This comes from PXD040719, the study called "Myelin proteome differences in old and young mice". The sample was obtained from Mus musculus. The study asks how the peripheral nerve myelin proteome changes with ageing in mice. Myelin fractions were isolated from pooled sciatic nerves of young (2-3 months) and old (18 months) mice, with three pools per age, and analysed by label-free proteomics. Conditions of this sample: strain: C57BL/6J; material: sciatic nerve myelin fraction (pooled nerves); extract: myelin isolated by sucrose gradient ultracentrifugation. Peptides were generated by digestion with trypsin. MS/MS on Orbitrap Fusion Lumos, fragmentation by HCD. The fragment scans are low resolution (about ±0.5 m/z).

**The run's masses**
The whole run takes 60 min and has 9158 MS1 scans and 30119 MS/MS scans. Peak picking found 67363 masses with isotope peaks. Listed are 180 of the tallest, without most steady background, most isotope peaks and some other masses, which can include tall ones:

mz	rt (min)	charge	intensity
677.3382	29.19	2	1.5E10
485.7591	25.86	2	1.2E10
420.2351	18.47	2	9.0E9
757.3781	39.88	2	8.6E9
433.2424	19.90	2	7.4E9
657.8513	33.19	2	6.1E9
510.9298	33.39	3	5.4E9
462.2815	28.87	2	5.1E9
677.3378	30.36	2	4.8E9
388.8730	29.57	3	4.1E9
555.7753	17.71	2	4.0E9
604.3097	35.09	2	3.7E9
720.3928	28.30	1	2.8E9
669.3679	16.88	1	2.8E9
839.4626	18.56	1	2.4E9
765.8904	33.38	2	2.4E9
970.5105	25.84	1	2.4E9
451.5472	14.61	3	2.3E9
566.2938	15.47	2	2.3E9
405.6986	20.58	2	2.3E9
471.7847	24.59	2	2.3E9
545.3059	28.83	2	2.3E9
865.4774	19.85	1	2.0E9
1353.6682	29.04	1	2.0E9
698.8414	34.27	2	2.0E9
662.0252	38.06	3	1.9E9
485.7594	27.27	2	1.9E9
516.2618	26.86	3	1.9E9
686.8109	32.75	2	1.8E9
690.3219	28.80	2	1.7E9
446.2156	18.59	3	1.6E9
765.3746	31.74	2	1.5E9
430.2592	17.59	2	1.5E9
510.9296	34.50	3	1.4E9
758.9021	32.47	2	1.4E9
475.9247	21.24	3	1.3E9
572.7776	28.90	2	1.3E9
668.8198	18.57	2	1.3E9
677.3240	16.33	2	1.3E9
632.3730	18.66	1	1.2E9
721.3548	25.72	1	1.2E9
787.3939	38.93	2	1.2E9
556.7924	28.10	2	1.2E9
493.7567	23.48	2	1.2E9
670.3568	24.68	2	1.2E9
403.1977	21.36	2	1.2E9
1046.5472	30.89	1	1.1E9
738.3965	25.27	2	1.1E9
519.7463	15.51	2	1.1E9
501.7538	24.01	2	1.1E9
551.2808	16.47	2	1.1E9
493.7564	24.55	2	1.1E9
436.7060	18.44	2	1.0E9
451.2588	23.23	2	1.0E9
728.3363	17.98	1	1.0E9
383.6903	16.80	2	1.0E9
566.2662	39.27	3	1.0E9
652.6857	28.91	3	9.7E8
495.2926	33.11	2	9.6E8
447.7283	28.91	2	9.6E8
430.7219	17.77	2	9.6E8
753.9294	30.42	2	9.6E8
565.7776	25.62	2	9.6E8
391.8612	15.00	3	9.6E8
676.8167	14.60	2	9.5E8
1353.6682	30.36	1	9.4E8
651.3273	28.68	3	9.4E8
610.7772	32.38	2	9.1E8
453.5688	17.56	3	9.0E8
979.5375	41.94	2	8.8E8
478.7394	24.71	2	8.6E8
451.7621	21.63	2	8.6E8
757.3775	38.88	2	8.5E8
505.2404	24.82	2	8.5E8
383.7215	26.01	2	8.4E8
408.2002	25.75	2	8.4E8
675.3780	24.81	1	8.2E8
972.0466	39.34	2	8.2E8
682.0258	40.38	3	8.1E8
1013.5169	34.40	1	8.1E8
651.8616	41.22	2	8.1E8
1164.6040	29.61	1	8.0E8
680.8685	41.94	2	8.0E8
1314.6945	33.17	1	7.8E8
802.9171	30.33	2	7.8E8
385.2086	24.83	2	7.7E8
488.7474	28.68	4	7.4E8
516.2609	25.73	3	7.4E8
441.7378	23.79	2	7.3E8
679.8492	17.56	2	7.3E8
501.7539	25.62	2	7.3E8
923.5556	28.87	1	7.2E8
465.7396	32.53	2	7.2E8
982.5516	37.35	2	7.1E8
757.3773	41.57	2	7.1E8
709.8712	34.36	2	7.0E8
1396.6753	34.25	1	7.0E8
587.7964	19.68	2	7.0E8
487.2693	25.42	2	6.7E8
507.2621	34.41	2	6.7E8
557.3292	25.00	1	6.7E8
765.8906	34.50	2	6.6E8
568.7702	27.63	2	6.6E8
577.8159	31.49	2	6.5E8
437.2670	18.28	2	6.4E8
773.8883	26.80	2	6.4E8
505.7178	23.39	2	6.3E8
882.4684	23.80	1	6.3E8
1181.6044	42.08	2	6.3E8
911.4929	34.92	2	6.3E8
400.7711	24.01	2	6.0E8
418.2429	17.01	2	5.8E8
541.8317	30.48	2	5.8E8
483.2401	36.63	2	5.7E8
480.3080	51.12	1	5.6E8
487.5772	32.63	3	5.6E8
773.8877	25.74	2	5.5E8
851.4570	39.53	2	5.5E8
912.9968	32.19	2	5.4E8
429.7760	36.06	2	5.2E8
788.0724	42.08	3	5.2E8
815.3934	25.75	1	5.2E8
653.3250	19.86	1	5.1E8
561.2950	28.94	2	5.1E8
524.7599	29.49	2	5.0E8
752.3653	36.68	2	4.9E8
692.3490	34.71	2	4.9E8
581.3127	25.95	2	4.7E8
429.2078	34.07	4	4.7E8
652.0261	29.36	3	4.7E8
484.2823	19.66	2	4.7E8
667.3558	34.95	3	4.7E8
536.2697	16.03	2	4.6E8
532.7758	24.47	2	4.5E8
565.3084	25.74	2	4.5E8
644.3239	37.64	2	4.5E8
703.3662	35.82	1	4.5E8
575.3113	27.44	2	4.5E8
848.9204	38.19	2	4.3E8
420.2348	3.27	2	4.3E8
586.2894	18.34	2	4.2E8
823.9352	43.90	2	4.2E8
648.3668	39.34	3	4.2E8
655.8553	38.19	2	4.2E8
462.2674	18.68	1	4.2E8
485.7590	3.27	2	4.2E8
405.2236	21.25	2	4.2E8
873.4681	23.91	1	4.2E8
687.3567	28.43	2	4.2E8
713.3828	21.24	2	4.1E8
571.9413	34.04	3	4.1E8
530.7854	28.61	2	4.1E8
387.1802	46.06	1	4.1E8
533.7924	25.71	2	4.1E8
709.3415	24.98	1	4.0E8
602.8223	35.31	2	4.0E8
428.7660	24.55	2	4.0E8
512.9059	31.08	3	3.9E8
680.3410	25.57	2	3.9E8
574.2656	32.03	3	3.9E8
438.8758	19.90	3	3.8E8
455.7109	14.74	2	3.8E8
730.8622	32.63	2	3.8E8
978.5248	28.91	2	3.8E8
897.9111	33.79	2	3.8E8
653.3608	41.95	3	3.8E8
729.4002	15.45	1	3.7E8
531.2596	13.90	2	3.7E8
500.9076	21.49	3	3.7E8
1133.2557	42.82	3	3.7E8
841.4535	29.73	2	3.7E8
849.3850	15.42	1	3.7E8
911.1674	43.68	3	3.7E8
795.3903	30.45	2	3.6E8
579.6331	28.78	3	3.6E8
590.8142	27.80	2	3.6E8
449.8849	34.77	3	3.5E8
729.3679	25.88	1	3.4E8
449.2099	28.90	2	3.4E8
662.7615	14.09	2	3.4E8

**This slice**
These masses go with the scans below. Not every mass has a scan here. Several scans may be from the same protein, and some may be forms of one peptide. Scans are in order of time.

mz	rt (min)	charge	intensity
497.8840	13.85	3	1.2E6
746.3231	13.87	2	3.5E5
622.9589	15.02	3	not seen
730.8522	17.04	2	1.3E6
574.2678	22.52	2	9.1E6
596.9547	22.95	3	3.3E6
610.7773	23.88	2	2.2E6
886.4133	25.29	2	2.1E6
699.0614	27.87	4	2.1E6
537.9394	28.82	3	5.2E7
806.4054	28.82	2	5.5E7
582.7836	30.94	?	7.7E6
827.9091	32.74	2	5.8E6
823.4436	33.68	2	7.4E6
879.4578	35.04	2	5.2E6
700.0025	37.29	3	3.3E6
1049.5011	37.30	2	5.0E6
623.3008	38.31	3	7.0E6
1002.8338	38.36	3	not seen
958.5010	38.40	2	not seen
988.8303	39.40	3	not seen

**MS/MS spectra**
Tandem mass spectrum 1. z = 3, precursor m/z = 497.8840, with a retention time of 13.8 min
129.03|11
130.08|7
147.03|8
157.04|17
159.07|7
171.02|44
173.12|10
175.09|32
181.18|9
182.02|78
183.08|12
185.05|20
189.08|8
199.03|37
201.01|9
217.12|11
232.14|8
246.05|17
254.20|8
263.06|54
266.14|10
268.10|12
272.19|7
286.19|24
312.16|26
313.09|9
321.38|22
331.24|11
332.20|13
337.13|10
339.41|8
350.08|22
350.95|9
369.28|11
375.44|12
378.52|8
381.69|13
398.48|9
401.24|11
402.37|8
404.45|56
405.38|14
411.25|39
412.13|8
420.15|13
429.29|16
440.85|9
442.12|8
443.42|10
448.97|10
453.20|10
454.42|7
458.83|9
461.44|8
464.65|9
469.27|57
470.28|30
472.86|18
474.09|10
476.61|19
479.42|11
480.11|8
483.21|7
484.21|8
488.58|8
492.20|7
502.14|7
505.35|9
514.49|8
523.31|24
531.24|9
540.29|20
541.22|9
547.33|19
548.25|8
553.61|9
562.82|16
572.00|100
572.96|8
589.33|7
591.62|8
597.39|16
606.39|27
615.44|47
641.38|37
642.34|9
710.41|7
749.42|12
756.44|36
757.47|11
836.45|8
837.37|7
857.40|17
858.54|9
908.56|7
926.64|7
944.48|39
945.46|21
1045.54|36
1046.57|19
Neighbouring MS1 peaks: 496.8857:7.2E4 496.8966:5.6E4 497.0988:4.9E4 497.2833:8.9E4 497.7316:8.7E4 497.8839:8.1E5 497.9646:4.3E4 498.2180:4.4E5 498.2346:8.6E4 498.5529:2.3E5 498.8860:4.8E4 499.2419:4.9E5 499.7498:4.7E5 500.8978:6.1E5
Matched peaks: 175.09 is y1, 312.16 is y2, 411.25 is y3, 540.29 is y4, 641.38 is y5, 756.44 is y6, 857.40 is y7, 429.29 is y7^2+, 944.48 is y8, 472.86 is y8^2+, 1045.54 is y9, 572.00 is y10^2+, 615.44 is y11^2+, 263.06 is b2, 350.08 is b3, 548.25 is b5, 476.61 is b9^2+, 523.31 is y9^2+ or y4-NH3, 492.20 is p-H2O^3+, 412.13 is y3 13C, 642.34 is y5 13C, 757.47 is y6 13C, 858.54 is y7 13C, 945.46 is y8 13C, 1046.57 is y9 13C
ID: DM[Oxidation]SPTSTDTEVHR
Match confidence: confident, 99%
Close rivals: none close
Source protein: AHNAK nucleoprotein 2 (Ahnak2, A0A7N9VR94)

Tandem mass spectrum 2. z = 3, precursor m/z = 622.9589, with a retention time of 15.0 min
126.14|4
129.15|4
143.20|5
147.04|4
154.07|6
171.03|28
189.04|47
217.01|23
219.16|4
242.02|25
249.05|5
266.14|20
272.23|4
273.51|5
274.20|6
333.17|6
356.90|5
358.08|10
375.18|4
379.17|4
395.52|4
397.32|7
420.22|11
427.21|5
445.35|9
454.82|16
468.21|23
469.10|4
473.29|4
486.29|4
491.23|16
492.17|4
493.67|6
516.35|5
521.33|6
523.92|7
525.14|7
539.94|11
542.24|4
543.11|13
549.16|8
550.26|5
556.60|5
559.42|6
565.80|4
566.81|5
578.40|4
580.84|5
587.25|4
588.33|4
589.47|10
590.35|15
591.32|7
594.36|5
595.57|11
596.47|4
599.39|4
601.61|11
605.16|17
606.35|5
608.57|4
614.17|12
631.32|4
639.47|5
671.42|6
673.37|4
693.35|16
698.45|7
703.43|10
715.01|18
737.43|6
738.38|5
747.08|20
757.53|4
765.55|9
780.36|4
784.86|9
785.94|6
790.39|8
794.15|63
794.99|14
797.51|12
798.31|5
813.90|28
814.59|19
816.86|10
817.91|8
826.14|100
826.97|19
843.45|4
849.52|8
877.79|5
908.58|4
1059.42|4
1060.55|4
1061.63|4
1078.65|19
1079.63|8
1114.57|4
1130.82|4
Matched peaks: 333.17 is y3, 420.22 is y4, 491.23 is y5, 590.35 is y6, 737.43 is y7, 703.43 is y14^2+, 747.08 is y15^2+, 797.51 is y16^2+, 826.14 is y17^2+, 217.01 is b2, 274.20 is b3, 375.18 is b4, 843.45 is b9, 1059.42 is b11, 565.80 is b12^2+, 790.39 is y8-H2O, 816.86 is y17-H2O^2+, 189.04 is a2, 492.17 is y5 13C, 591.32 is y6 13C
ID: SEGTSARPGSEAM[Oxidation]VASSAR
Match confidence: confident, 99%
Close rivals: none close
Source protein: AHNAK nucleoprotein 2 (Ahnak2, A0A7N9VR94)

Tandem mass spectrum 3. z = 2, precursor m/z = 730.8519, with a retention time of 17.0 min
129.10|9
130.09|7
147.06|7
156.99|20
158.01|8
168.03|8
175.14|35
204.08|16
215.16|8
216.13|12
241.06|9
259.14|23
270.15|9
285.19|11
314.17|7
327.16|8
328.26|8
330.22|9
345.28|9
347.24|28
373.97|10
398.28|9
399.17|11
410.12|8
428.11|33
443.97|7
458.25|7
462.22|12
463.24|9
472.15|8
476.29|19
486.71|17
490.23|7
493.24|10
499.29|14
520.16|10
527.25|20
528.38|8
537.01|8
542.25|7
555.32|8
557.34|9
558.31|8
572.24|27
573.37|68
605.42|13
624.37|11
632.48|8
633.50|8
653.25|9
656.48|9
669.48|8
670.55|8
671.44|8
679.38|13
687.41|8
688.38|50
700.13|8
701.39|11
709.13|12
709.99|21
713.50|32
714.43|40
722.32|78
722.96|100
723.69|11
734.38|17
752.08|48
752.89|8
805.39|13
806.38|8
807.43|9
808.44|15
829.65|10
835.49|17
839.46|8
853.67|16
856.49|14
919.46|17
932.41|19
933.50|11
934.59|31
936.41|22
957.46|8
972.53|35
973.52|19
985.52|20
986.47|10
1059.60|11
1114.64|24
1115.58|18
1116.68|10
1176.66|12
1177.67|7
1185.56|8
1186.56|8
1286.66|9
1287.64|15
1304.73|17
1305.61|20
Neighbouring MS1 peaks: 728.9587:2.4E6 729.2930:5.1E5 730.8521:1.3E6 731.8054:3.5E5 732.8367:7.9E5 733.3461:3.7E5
Matched peaks: 175.14 is y1, 347.24 is y3, 476.29 is y4, 605.42 is y5, 734.38 is y6, 805.39 is y7, 934.59 is y8, 1176.66 is y10, 1304.73 is y11, 285.19 is b2, 398.28 is b3, 527.25 is b4, 656.48 is b5, 856.49 is b7, 985.52 is b8, 1114.64 is b9, 1185.56 is b10, 1286.66 is b11, 259.14 is y2-NH3, 330.22 is y3-NH3, 458.25 is y4-H2O, 1287.64 is y11-NH3, 839.46 is b7-NH3, 129.10 is a1, 499.29 is a4, 957.46 is a8, 722.32 is p-H2O^2+, 528.38 is b4 13C, 806.38 is y7 13C, 986.47 is b8 13C, 1115.58 is b9 13C, 1177.67 is y10 13C
ID: RQLEEAEEEATR
Match confidence: confident, 99%
Close rivals: none close
Source protein: Myosin-10 (Myh10, Q61879)

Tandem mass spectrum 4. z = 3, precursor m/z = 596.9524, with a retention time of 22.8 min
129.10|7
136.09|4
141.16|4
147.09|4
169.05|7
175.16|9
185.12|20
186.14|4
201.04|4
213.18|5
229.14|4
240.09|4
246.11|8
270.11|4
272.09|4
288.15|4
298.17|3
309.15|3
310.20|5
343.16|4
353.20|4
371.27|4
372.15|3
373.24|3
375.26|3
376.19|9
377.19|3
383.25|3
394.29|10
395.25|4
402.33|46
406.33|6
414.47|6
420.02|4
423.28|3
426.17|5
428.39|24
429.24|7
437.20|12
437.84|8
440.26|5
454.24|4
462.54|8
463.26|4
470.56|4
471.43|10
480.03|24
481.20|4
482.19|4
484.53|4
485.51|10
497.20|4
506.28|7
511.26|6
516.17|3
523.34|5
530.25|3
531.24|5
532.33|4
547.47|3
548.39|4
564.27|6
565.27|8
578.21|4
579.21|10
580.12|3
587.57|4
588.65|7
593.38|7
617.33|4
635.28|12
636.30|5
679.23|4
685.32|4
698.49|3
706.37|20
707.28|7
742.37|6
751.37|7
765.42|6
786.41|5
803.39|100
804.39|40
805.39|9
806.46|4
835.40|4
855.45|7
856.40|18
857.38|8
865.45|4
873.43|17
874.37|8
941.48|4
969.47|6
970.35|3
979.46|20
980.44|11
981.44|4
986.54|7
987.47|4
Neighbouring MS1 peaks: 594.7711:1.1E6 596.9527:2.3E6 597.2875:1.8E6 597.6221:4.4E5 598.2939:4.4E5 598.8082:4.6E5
Matched peaks: 175.16 is y1, 375.26 is y3, 506.28 is y4, 635.28 is y5, 706.37 is y6, 803.39 is y7, 402.33 is y7^2+, 394.29 is b3, 548.39 is b5, 873.43 is b9, 437.20 is b9^2+, 986.54 is b10, 240.09 is b2-NH3, 376.19 is b3-H2O, 530.25 is b5-H2O, 531.24 is b5-NH3, 685.32 is b7-NH3, 856.40 is b9-NH3, 428.39 is b9-H2O^2+, 395.25 is b3 13C, 636.30 is y5 13C, 707.28 is y6 13C, 804.39 is y7 13C, 857.38 is b9-NH3 13C, 874.37 is b9 13C, 987.47 is b10 13C
ID: QQHPGPGGNIPAEMEAR
Match confidence: confident, 99%
Close rivals: none close
Source protein: AHNAK nucleoprotein 2 (Ahnak2, A0A7N9VR94)

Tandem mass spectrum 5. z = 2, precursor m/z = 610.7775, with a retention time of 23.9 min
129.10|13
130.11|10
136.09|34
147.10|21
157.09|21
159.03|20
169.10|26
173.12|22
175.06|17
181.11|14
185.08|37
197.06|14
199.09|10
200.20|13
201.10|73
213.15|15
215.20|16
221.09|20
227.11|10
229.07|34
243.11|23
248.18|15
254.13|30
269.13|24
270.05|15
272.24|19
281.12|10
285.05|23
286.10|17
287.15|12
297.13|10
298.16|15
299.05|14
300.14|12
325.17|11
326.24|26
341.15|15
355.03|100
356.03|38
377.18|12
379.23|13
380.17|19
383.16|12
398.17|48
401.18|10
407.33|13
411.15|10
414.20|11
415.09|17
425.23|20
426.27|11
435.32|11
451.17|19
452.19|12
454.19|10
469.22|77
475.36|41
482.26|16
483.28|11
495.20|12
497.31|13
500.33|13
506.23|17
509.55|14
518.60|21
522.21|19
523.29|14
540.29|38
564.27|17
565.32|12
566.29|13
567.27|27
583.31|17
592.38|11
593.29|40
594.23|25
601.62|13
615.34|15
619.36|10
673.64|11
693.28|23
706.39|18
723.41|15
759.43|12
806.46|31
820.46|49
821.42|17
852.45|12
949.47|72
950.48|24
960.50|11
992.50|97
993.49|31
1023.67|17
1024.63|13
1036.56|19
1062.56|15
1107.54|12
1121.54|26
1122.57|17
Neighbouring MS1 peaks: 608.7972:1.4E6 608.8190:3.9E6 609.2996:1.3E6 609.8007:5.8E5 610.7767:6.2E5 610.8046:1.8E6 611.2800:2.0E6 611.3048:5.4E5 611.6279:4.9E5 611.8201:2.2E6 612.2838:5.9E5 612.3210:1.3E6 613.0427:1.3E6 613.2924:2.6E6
Matched peaks: 175.06 is y1, 435.32 is y3, 564.27 is y4, 693.28 is y5, 806.46 is y6, 992.50 is y8, 1121.54 is y9, 229.07 is b2, 415.09 is b4, 201.10 is a2, 993.49 is y8 13C, 1122.57 is y9 13C
ID: VEGELEEMER
Match confidence: fairly confident, 90%
Close rivals: none close
Source protein: Myosin-10 (Myh10, Q61879)

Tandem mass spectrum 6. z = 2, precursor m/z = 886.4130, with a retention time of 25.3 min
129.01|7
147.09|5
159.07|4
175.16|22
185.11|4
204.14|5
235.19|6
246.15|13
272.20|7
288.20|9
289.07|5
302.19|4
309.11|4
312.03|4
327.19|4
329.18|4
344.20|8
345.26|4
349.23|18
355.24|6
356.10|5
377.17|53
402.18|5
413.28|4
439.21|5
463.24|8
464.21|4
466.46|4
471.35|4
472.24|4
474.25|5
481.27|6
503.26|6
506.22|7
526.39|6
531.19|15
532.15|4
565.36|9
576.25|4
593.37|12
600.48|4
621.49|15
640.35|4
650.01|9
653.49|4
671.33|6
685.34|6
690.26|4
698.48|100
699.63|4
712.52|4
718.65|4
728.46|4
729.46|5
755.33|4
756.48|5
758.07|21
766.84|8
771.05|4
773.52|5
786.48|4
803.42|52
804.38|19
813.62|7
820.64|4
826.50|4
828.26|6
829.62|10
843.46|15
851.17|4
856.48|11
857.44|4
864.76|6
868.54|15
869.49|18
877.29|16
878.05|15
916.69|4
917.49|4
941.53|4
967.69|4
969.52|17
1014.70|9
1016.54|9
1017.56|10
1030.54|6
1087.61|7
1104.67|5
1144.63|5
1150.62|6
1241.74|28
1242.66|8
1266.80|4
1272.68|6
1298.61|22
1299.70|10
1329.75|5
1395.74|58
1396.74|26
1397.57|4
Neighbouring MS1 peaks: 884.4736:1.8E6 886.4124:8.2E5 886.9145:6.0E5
Compared with scan 4, this peptide measures about 17.02 Da lighter. Shared peaks include scan 4's y1, y4 and y7. Moved by the same mass: that scan's b3 to 377.17, b5 to 531.19, b9 to 856.48, b10 to 969.52.
Matched peaks: 175.16 is y1, 246.15 is y2, 506.22 is y4, 803.42 is y7, 1030.54 is y9, 1087.61 is y10, 1144.63 is y11, 1241.74 is y12, 621.49 is y12^2+, 1298.61 is y13, 650.01 is y13^2+, 1395.74 is y14, 698.48 is y14^2+, 377.17 is b3, 474.25 is b4, 531.19 is b5, 685.34 is b7, 856.48 is b9, 969.52 is b10, 786.48 is y7-NH3, 758.07 is y15-H2O^2+, 349.23 is a3, 503.26 is a5, 941.53 is a10, 877.29 is p-H2O^2+, 532.15 is b5 13C, 804.38 is y7 13C, 857.44 is b9 13C, 1242.66 is y12 13C, 1299.70 is y13 13C, 1396.74 is y14 13C
ID: [Gln->pyro-Glu]-QQHPGPGGNIPAEMEAR
Match confidence: confident, 99%
Close rivals: none close
Source protein: AHNAK nucleoprotein 2 (Ahnak2, A0A7N9VR94)

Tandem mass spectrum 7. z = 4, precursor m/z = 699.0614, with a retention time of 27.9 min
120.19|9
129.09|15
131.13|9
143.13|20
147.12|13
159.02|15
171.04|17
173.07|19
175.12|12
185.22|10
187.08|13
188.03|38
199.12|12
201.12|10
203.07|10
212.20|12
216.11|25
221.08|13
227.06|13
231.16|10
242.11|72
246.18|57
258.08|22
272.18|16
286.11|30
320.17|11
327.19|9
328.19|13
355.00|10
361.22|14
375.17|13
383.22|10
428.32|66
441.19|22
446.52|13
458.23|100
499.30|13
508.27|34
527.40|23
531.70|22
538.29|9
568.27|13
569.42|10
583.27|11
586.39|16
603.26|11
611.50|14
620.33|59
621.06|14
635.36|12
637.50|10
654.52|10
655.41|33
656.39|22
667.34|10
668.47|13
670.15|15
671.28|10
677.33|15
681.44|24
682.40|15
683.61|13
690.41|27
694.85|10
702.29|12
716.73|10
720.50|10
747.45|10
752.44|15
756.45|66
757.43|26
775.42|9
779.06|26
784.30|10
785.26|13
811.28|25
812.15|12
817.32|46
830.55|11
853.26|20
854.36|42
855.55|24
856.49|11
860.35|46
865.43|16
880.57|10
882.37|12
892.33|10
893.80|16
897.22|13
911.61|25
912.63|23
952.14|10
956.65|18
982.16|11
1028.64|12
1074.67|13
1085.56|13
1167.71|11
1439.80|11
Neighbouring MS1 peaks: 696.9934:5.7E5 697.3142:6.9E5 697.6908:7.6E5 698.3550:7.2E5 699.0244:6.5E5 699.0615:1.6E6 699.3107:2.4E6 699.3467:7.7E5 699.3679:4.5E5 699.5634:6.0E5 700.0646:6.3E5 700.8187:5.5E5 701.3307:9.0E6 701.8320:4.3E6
Matched peaks: 175.12 is y1, 246.18 is y2, 361.22 is y3, 508.27 is y4, 655.41 is y5, 756.45 is y6, 428.32 is y7^2+, 956.65 is y8, 1085.56 is y9, 1439.80 is y12, 720.50 is y12^2+, 853.26 is y14^2+, 982.16 is y16^2+, 1074.67 is y18^2+, 1167.71 is y20^2+, 817.32 is y21^3+, 860.35 is y22^3+, 216.11 is b2, 199.12 is b2-NH3, 327.19 is b3-H2O, 188.03 is a2, 328.19 is b3-NH3 or y5^2+, 120.19 is Imm-F, 757.43 is y6 13C
ID: NTEDGEGQEEHKPQEETVTFFDAR
Match confidence: confident, 99%
Close rivals: none close
Source protein: AHNAK nucleoprotein 2 (Ahnak2, A0A7N9VR94)

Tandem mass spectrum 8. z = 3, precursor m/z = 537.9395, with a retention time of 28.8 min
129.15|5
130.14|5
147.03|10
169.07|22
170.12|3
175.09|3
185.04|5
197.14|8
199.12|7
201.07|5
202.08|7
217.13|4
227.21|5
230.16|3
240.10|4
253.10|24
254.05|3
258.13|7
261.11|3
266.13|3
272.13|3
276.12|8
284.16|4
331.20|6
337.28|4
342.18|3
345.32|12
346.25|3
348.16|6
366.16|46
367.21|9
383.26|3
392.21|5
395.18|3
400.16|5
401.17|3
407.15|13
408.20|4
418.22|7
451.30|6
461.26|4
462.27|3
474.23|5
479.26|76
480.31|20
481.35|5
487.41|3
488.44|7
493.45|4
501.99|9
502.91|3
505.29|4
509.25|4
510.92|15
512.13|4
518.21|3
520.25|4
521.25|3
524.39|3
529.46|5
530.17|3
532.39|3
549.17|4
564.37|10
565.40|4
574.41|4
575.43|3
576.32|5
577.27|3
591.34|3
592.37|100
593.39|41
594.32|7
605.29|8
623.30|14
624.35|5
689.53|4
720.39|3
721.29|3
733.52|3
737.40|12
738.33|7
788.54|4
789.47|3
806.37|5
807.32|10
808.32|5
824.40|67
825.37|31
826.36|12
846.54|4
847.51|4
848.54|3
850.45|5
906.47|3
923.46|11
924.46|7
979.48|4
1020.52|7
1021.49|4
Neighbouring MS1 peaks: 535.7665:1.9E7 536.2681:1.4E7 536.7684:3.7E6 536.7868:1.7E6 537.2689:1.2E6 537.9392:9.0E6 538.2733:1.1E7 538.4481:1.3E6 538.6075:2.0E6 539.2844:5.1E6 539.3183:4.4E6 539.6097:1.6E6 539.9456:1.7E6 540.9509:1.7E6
Matched peaks: 147.03 is y1, 276.12 is y2, 407.15 is y3, 623.30 is y5, 737.40 is y6, 824.40 is y7, 923.46 is y8, 1020.52 is y9, 510.92 is y9^2+, 253.10 is b2, 366.16 is b3, 479.26 is b4, 592.37 is b5, 345.32 is b6^2+, 788.54 is b7, 129.15 is y1-H2O, 258.13 is y2-H2O, 518.21 is y4-H2O, 605.29 is y5-H2O, 807.32 is y7-NH3, 501.99 is y9-H2O^2+, 348.16 is b3-H2O, 461.26 is b4-H2O, 564.37 is a5, 367.21 is b3 13C, 408.20 is y3 13C, 480.31 is b4 13C, 593.39 is b5 13C, 624.35 is y5 13C, 738.33 is y6 13C, 808.32 is y7-NH3 13C, 825.37 is y7 13C, 924.46 is y8 13C, 1021.49 is y9 13C
ID: DHLLIPVSNSEMEK
Match confidence: confident, 99%
Close rivals: none close
Source protein: N(G),N(G)-dimethylarginine dimethylaminohydrolase 1 (Ddah1, Q9CWS0)

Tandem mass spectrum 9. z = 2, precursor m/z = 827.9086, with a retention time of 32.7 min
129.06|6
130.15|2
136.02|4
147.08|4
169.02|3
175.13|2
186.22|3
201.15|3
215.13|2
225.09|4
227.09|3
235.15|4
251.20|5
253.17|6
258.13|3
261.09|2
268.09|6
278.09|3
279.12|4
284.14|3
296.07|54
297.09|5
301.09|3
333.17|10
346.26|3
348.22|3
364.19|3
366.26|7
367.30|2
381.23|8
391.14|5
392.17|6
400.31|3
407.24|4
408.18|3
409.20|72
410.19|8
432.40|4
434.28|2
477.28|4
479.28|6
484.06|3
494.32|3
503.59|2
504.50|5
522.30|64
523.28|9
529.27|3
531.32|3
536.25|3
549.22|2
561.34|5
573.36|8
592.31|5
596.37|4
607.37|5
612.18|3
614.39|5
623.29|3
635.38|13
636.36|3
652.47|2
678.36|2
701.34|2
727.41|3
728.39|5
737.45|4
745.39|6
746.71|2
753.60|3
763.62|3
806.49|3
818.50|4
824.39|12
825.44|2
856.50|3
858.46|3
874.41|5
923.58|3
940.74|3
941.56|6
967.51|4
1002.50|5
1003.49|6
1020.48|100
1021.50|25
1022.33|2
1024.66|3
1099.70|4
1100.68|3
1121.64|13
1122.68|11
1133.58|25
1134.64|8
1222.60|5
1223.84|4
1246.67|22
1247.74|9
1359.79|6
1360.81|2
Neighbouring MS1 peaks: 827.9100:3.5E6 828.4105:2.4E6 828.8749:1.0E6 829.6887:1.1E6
Relative to scan 8, the neutral mass is about 43.01 Da heavier. Shared peaks include that scan's y1, y3, y5, y6, y7 and y9. Shifted by that mass: that scan's b2 to 296.07, b3 to 409.20, b4 to 522.30, b5 to 635.38.
Matched peaks: 147.08 is y1, 407.24 is y3, 536.25 is y4, 623.29 is y5, 737.45 is y6, 824.39 is y7, 1020.48 is y9, 1133.58 is y10, 1246.67 is y11, 1359.79 is y12, 296.07 is b2, 409.20 is b3, 522.30 is b4, 635.38 is b5, 258.13 is y2-H2O, 1002.50 is y9-H2O, 1003.49 is y9-NH3, 278.09 is b2-H2O, 391.14 is b3-H2O, 268.09 is a2, 381.23 is a3, 494.32 is a4, 607.37 is a5, 410.19 is b3 13C, 523.28 is b4 13C, 636.36 is b5 13C, 825.44 is y7 13C, 1021.50 is y9 13C, 1134.64 is y10 13C, 1247.74 is y11 13C, 1360.81 is y12 13C
ID: [Carbamyl]-DHLLIPVSNSEMEK
Match confidence: fairly confident, 85%
Close rivals: none close
Source protein: N(G),N(G)-dimethylarginine dimethylaminohydrolase 1 (Ddah1, Q9CWS0)

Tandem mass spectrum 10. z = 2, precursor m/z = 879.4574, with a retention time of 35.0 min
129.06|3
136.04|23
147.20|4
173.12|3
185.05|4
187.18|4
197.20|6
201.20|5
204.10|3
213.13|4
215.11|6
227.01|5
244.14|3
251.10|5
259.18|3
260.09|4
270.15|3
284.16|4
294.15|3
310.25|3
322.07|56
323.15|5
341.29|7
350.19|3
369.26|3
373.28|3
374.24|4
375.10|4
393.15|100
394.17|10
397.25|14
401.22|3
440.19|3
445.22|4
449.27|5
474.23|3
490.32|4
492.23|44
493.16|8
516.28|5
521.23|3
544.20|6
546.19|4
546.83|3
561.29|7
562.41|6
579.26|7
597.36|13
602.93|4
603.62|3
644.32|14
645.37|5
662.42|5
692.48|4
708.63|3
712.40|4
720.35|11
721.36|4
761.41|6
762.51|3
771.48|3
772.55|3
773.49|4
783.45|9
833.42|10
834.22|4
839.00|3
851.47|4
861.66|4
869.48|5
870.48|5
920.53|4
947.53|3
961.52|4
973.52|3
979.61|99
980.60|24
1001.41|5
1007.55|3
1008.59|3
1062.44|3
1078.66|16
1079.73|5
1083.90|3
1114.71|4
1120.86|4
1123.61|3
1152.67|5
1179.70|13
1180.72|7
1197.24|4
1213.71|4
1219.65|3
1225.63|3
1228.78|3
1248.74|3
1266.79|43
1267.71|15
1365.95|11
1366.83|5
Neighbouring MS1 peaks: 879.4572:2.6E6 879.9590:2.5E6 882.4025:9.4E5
Matched peaks: 147.20 is y1, 397.25 is y3, 597.36 is y5, 712.40 is y6, 783.45 is y7, 979.61 is y9, 490.32 is y9^2+, 1078.66 is y10, 1179.70 is y11, 1266.79 is y12, 1365.95 is y13, 322.07 is b2, 393.15 is b3, 492.23 is b4, 579.26 is b5, 961.52 is y9-H2O, 474.23 is b4-H2O, 561.29 is b5-H2O, 761.41 is b7-H2O, 294.15 is a2, 947.53 is a9, 136.04 is Imm-Y, 394.17 is b3 13C, 493.16 is b4 13C, 762.51 is b7-H2O 13C, 980.60 is y9 13C, 1079.73 is y10 13C, 1180.72 is y11 13C, 1267.71 is y12 13C, 1366.83 is y13 13C
ID: [Carbamyl]-DYAVSTVPVADSLHLK
Match confidence: leaning, 80%
Close rivals: none close
Source protein: N(G),N(G)-dimethylarginine dimethylaminohydrolase 1 (Ddah1, Q9CWS0), if the peptide is right

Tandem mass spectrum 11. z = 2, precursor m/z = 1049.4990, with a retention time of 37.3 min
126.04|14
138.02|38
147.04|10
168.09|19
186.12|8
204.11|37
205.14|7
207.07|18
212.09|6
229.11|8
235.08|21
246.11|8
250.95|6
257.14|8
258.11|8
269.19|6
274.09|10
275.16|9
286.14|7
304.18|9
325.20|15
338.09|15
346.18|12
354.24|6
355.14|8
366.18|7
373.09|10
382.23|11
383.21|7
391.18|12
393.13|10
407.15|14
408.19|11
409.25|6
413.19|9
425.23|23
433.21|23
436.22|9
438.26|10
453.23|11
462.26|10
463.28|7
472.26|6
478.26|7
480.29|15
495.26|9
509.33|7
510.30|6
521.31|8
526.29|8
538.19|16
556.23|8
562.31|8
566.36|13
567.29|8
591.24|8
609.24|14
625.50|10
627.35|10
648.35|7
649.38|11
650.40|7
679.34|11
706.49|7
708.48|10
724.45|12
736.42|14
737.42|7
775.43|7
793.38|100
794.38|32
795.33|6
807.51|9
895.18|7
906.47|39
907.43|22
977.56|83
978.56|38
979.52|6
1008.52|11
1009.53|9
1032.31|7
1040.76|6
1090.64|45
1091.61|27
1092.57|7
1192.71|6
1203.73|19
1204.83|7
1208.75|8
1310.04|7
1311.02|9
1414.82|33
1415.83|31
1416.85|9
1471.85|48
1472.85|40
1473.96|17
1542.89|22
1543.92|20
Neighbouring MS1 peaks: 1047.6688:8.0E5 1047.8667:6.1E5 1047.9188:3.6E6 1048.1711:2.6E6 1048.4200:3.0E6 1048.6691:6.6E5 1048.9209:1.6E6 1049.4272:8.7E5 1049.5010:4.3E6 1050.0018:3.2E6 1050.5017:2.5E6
Matched peaks: 147.04 is y1, 346.18 is y3, 433.21 is y4, 562.31 is y5, 649.38 is y6, 736.42 is y7, 793.38 is y8, 906.47 is y9, 977.56 is y10, 1090.64 is y11, 1203.73 is y12, 1414.82 is y14, 1471.85 is y15, 1542.89 is y16, 235.08 is b2, 338.09 is b3, 425.23 is b4, 556.23 is b5, 627.35 is b6, 1008.52 is b10, 1192.71 is b12, 257.14 is y2-H2O, 775.43 is y8-H2O, 407.15 is b4-H2O, 538.19 is b5-H2O, 609.24 is b6-H2O, 207.07 is a2, 1040.76 is p-H2O^2+, 737.42 is y7 13C, 794.38 is y8 13C, 907.43 is y9 13C, 978.56 is y10 13C, 1009.53 is b10 13C, 1091.61 is y11 13C, 1204.83 is y12 13C, 1415.83 is y14 13C, 1472.85 is y15 13C, 1543.92 is y16 13C
ID: SFCSMAGPNLIAIGSSESAQK
Match confidence: confident, 99%
Close rivals: none close
Source protein: N(G),N(G)-dimethylarginine dimethylaminohydrolase 1 (Ddah1, Q9CWS0)

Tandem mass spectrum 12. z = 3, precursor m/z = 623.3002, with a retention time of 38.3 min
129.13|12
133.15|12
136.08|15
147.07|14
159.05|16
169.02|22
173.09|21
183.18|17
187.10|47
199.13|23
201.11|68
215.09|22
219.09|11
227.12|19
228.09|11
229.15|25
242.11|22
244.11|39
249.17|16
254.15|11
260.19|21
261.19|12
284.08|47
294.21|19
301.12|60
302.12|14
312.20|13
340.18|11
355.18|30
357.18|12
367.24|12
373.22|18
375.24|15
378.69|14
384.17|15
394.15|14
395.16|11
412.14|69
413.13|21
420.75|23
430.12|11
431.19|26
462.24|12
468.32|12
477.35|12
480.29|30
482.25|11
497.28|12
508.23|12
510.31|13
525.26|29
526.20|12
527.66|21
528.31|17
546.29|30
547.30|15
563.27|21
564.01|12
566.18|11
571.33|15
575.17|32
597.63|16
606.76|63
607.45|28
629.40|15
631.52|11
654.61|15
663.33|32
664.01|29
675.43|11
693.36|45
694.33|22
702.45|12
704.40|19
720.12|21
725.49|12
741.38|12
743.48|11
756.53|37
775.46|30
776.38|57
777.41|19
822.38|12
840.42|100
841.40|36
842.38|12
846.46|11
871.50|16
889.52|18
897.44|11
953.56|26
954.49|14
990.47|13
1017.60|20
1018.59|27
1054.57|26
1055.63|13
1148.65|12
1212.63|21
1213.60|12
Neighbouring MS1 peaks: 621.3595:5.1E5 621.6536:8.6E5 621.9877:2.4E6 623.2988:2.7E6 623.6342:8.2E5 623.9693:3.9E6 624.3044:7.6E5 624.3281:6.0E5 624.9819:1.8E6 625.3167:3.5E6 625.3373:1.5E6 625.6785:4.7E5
Matched peaks: 147.07 is y1, 294.21 is y2, 431.19 is y3, 546.29 is y4, 693.36 is y5, 840.42 is y6, 953.56 is y7, 1054.57 is y8, 563.27 is y9^2+, 1212.63 is y10, 606.76 is y10^2+, 663.33 is y11^2+, 720.12 is y12^2+, 480.29 is y12^3+, 187.10 is b2, 430.12 is b4, 743.48 is b7, 129.13 is y1-H2O, 822.38 is y6-H2O, 284.08 is b3-H2O, 412.14 is b4-H2O, 525.26 is b5-H2O, 897.44 is b9-H2O, 413.13 is b4-H2O 13C, 526.20 is b5-H2O 13C, 547.30 is y4 13C, 694.33 is y5 13C, 841.40 is y6 13C, 954.49 is y7 13C, 1055.63 is y8 13C, 1213.60 is y10 13C
ID: EGDQLLSATIFFDHM[Oxidation]K
Match confidence: confident, 99%
Close rivals: none close
Source protein: AHNAK nucleoprotein 2 (Ahnak2, A0A7N9VR94)

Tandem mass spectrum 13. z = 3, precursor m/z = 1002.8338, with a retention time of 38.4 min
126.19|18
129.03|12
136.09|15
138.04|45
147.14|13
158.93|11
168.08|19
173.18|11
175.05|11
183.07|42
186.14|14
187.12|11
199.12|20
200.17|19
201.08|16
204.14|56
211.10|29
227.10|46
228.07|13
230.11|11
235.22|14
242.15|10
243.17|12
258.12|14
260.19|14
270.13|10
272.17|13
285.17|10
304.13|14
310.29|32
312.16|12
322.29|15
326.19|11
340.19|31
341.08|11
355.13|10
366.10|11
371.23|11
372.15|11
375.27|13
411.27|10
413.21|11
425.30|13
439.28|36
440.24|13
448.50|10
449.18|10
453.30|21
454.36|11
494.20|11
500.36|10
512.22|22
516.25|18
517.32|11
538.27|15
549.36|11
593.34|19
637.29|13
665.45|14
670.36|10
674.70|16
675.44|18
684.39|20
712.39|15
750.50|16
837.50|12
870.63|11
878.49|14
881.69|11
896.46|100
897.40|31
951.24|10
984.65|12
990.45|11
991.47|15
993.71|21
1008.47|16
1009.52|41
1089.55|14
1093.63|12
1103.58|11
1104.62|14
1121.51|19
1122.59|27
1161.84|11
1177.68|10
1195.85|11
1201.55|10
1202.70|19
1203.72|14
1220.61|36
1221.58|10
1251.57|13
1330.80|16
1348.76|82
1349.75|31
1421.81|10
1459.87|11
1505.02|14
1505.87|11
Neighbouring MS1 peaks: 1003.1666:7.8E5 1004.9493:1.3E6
Matched peaks: nothing assigned
ID: unidentified

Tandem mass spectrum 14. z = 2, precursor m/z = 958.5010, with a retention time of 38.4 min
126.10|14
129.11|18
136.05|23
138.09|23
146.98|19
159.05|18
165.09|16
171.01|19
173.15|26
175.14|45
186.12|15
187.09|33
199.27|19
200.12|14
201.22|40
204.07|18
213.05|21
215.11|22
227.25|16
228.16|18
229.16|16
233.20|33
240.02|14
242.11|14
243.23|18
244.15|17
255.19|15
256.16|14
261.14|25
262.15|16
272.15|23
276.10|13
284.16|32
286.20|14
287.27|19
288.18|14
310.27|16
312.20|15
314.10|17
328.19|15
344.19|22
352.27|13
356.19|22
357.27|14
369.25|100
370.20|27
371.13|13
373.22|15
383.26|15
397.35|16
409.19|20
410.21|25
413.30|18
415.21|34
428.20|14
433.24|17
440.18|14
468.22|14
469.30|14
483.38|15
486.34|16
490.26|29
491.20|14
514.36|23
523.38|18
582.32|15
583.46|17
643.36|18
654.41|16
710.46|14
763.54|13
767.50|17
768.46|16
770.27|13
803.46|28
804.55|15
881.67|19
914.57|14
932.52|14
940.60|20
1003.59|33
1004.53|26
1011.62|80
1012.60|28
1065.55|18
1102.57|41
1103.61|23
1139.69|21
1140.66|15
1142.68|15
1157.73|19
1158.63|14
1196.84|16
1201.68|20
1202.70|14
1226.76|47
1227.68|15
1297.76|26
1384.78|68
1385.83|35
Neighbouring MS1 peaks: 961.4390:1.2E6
Matched peaks: 175.14 is y1, 272.15 is y2, 369.25 is y3, 468.22 is y4, 710.46 is y6, 767.50 is y7, 914.57 is y8, 1011.62 is y9, 1139.69 is y10, 1226.76 is y11, 1297.76 is y12, 1384.78 is y13, 201.22 is b2, 433.24 is b4, 255.19 is y2-NH3, 352.27 is y3-NH3, 415.21 is b4-H2O, 514.36 is b5-H2O, 173.15 is a2, 370.20 is y3 13C, 1012.60 is y9 13C, 1140.66 is y10 13C, 1227.68 is y11 13C, 1385.83 is y13 13C
ID: SLMTVSASQPFGELVPPR
Match confidence: confident, 99%
Close rivals: none close
Source protein: AHNAK nucleoprotein 2 (Ahnak2, A0A7N9VR94)

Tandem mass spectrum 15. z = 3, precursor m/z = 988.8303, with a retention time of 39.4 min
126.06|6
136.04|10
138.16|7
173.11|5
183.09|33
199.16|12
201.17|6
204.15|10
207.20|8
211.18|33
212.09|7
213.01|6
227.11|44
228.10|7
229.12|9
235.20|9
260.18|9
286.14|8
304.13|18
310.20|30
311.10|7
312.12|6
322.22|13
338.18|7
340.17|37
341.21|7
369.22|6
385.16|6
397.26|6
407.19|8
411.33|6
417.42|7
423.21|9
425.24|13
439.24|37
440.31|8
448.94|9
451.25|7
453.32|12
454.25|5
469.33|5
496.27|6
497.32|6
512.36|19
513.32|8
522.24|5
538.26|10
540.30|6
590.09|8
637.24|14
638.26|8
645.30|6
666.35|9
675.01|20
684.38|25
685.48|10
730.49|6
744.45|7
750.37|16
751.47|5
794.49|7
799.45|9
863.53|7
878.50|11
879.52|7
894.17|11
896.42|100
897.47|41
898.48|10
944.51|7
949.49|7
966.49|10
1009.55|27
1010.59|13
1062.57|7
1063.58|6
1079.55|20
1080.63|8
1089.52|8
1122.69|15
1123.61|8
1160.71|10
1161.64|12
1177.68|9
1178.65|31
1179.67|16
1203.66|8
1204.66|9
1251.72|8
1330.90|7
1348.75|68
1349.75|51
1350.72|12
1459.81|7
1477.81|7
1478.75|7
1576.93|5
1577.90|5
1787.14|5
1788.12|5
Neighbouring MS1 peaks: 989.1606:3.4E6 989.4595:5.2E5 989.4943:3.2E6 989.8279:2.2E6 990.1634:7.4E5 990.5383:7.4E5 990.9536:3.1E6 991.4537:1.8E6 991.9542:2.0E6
Matched peaks: 260.18 is y2, 512.36 is y4, 684.38 is y6, 799.45 is y7, 896.42 is y8, 448.94 is y8^2+, 1009.55 is y9, 1122.69 is y10, 1251.72 is y11, 1348.75 is y12, 675.01 is y12^2+, 1477.81 is y13, 1576.93 is y14, 1787.14 is y16, 894.17 is y16^2+, 235.20 is b2, 322.22 is b3, 538.26 is b5, 666.35 is b6, 794.49 is b7, 966.49 is b9, 1079.55 is b10, 1178.65 is b11, 744.45 is b14^2+, 878.50 is y8-H2O, 730.49 is y13-H2O^2+, 304.13 is b3-H2O, 949.49 is b9-NH3, 1062.57 is b10-NH3, 1161.64 is b11-NH3, 207.20 is a2, 1160.71 is b22-H2O^2+ or b11-H2O, 513.32 is y4 13C, 685.48 is y6 13C, 897.47 is y8 13C, 1010.59 is y9 13C, 1063.58 is b10-NH3 13C, 1080.63 is b10 13C, 1123.61 is y10 13C, 1179.67 is b11 13C, 1349.75 is y12 13C, 1478.75 is y13 13C, 1577.90 is y14 13C, 1788.12 is y16 13C
ID: YASICQQN[Deamidated]GIVPIVEPEILPDGDHDLK
Match confidence: fairly confident, 90%
Close rivals: none close
Source protein: Fructose-bisphosphate aldolase A (Aldoa, P05064) (or a close relative)

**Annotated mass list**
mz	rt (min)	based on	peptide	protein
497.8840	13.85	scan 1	DM[Oxidation]SPTSTDTEVHR	Ahnak2
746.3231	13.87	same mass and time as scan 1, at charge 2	DM[Oxidation]SPTSTDTEVHR	Ahnak2
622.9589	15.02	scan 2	SEGTSARPGSEAM[Oxidation]VASSAR	Ahnak2
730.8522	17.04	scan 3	RQLEEAEEEATR	Myh10
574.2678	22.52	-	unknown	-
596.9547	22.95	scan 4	QQHPGPGGNIPAEMEAR	Ahnak2
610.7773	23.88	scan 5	VEGELEEMER	Myh10
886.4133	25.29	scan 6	[Gln->pyro-Glu]-QQHPGPGGNIPAEMEAR	Ahnak2
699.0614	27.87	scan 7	NTEDGEGQEEHKPQEETVTFFDAR	Ahnak2
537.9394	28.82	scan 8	DHLLIPVSNSEMEK	Ddah1
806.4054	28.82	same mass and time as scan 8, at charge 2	DHLLIPVSNSEMEK	Ddah1
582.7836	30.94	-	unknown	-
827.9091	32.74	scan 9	[Carbamyl]-DHLLIPVSNSEMEK	Ddah1
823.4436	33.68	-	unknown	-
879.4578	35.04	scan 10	[Carbamyl]-DYAVSTVPVADSLHLK (uncertain)	Ddah1, if the peptide is right
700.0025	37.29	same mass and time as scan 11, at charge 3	SFCSMAGPNLIAIGSSESAQK	Ddah1
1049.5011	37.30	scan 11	SFCSMAGPNLIAIGSSESAQK	Ddah1
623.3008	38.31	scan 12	EGDQLLSATIFFDHM[Oxidation]K	Ahnak2
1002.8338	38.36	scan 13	unknown	-
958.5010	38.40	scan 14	SLMTVSASQPFGELVPPR	Ahnak2
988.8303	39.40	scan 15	YASICQQN[Deamidated]GIVPIVEPEILPDGDHDLK	Aldoa (or a close relative)

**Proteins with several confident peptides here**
- Scans 1, 2, 4, 6, 7, 12 and 14: 6 peptides of AHNAK nucleoprotein 2 (Ahnak2, A0A7N9VR94). These scans cover residues 151-166, 284-296, 2861-2878, 3058-3074, 3424-3447 and 3460-3478 of its 3501 residues.
- Scans 3 and 5: 2 peptides of Myosin-10 (Myh10, Q61879). These scans cover residues 871-880 and 1884-1895 of its 1976 residues.
- Scans 8, 9 and 11: 2 peptides of N(G),N(G)-dimethylarginine dimethylaminohydrolase 1 (Ddah1, Q9CWS0). These scans cover residues 176-196 and 254-267 of its 285 residues. Scan 10 may belong here too.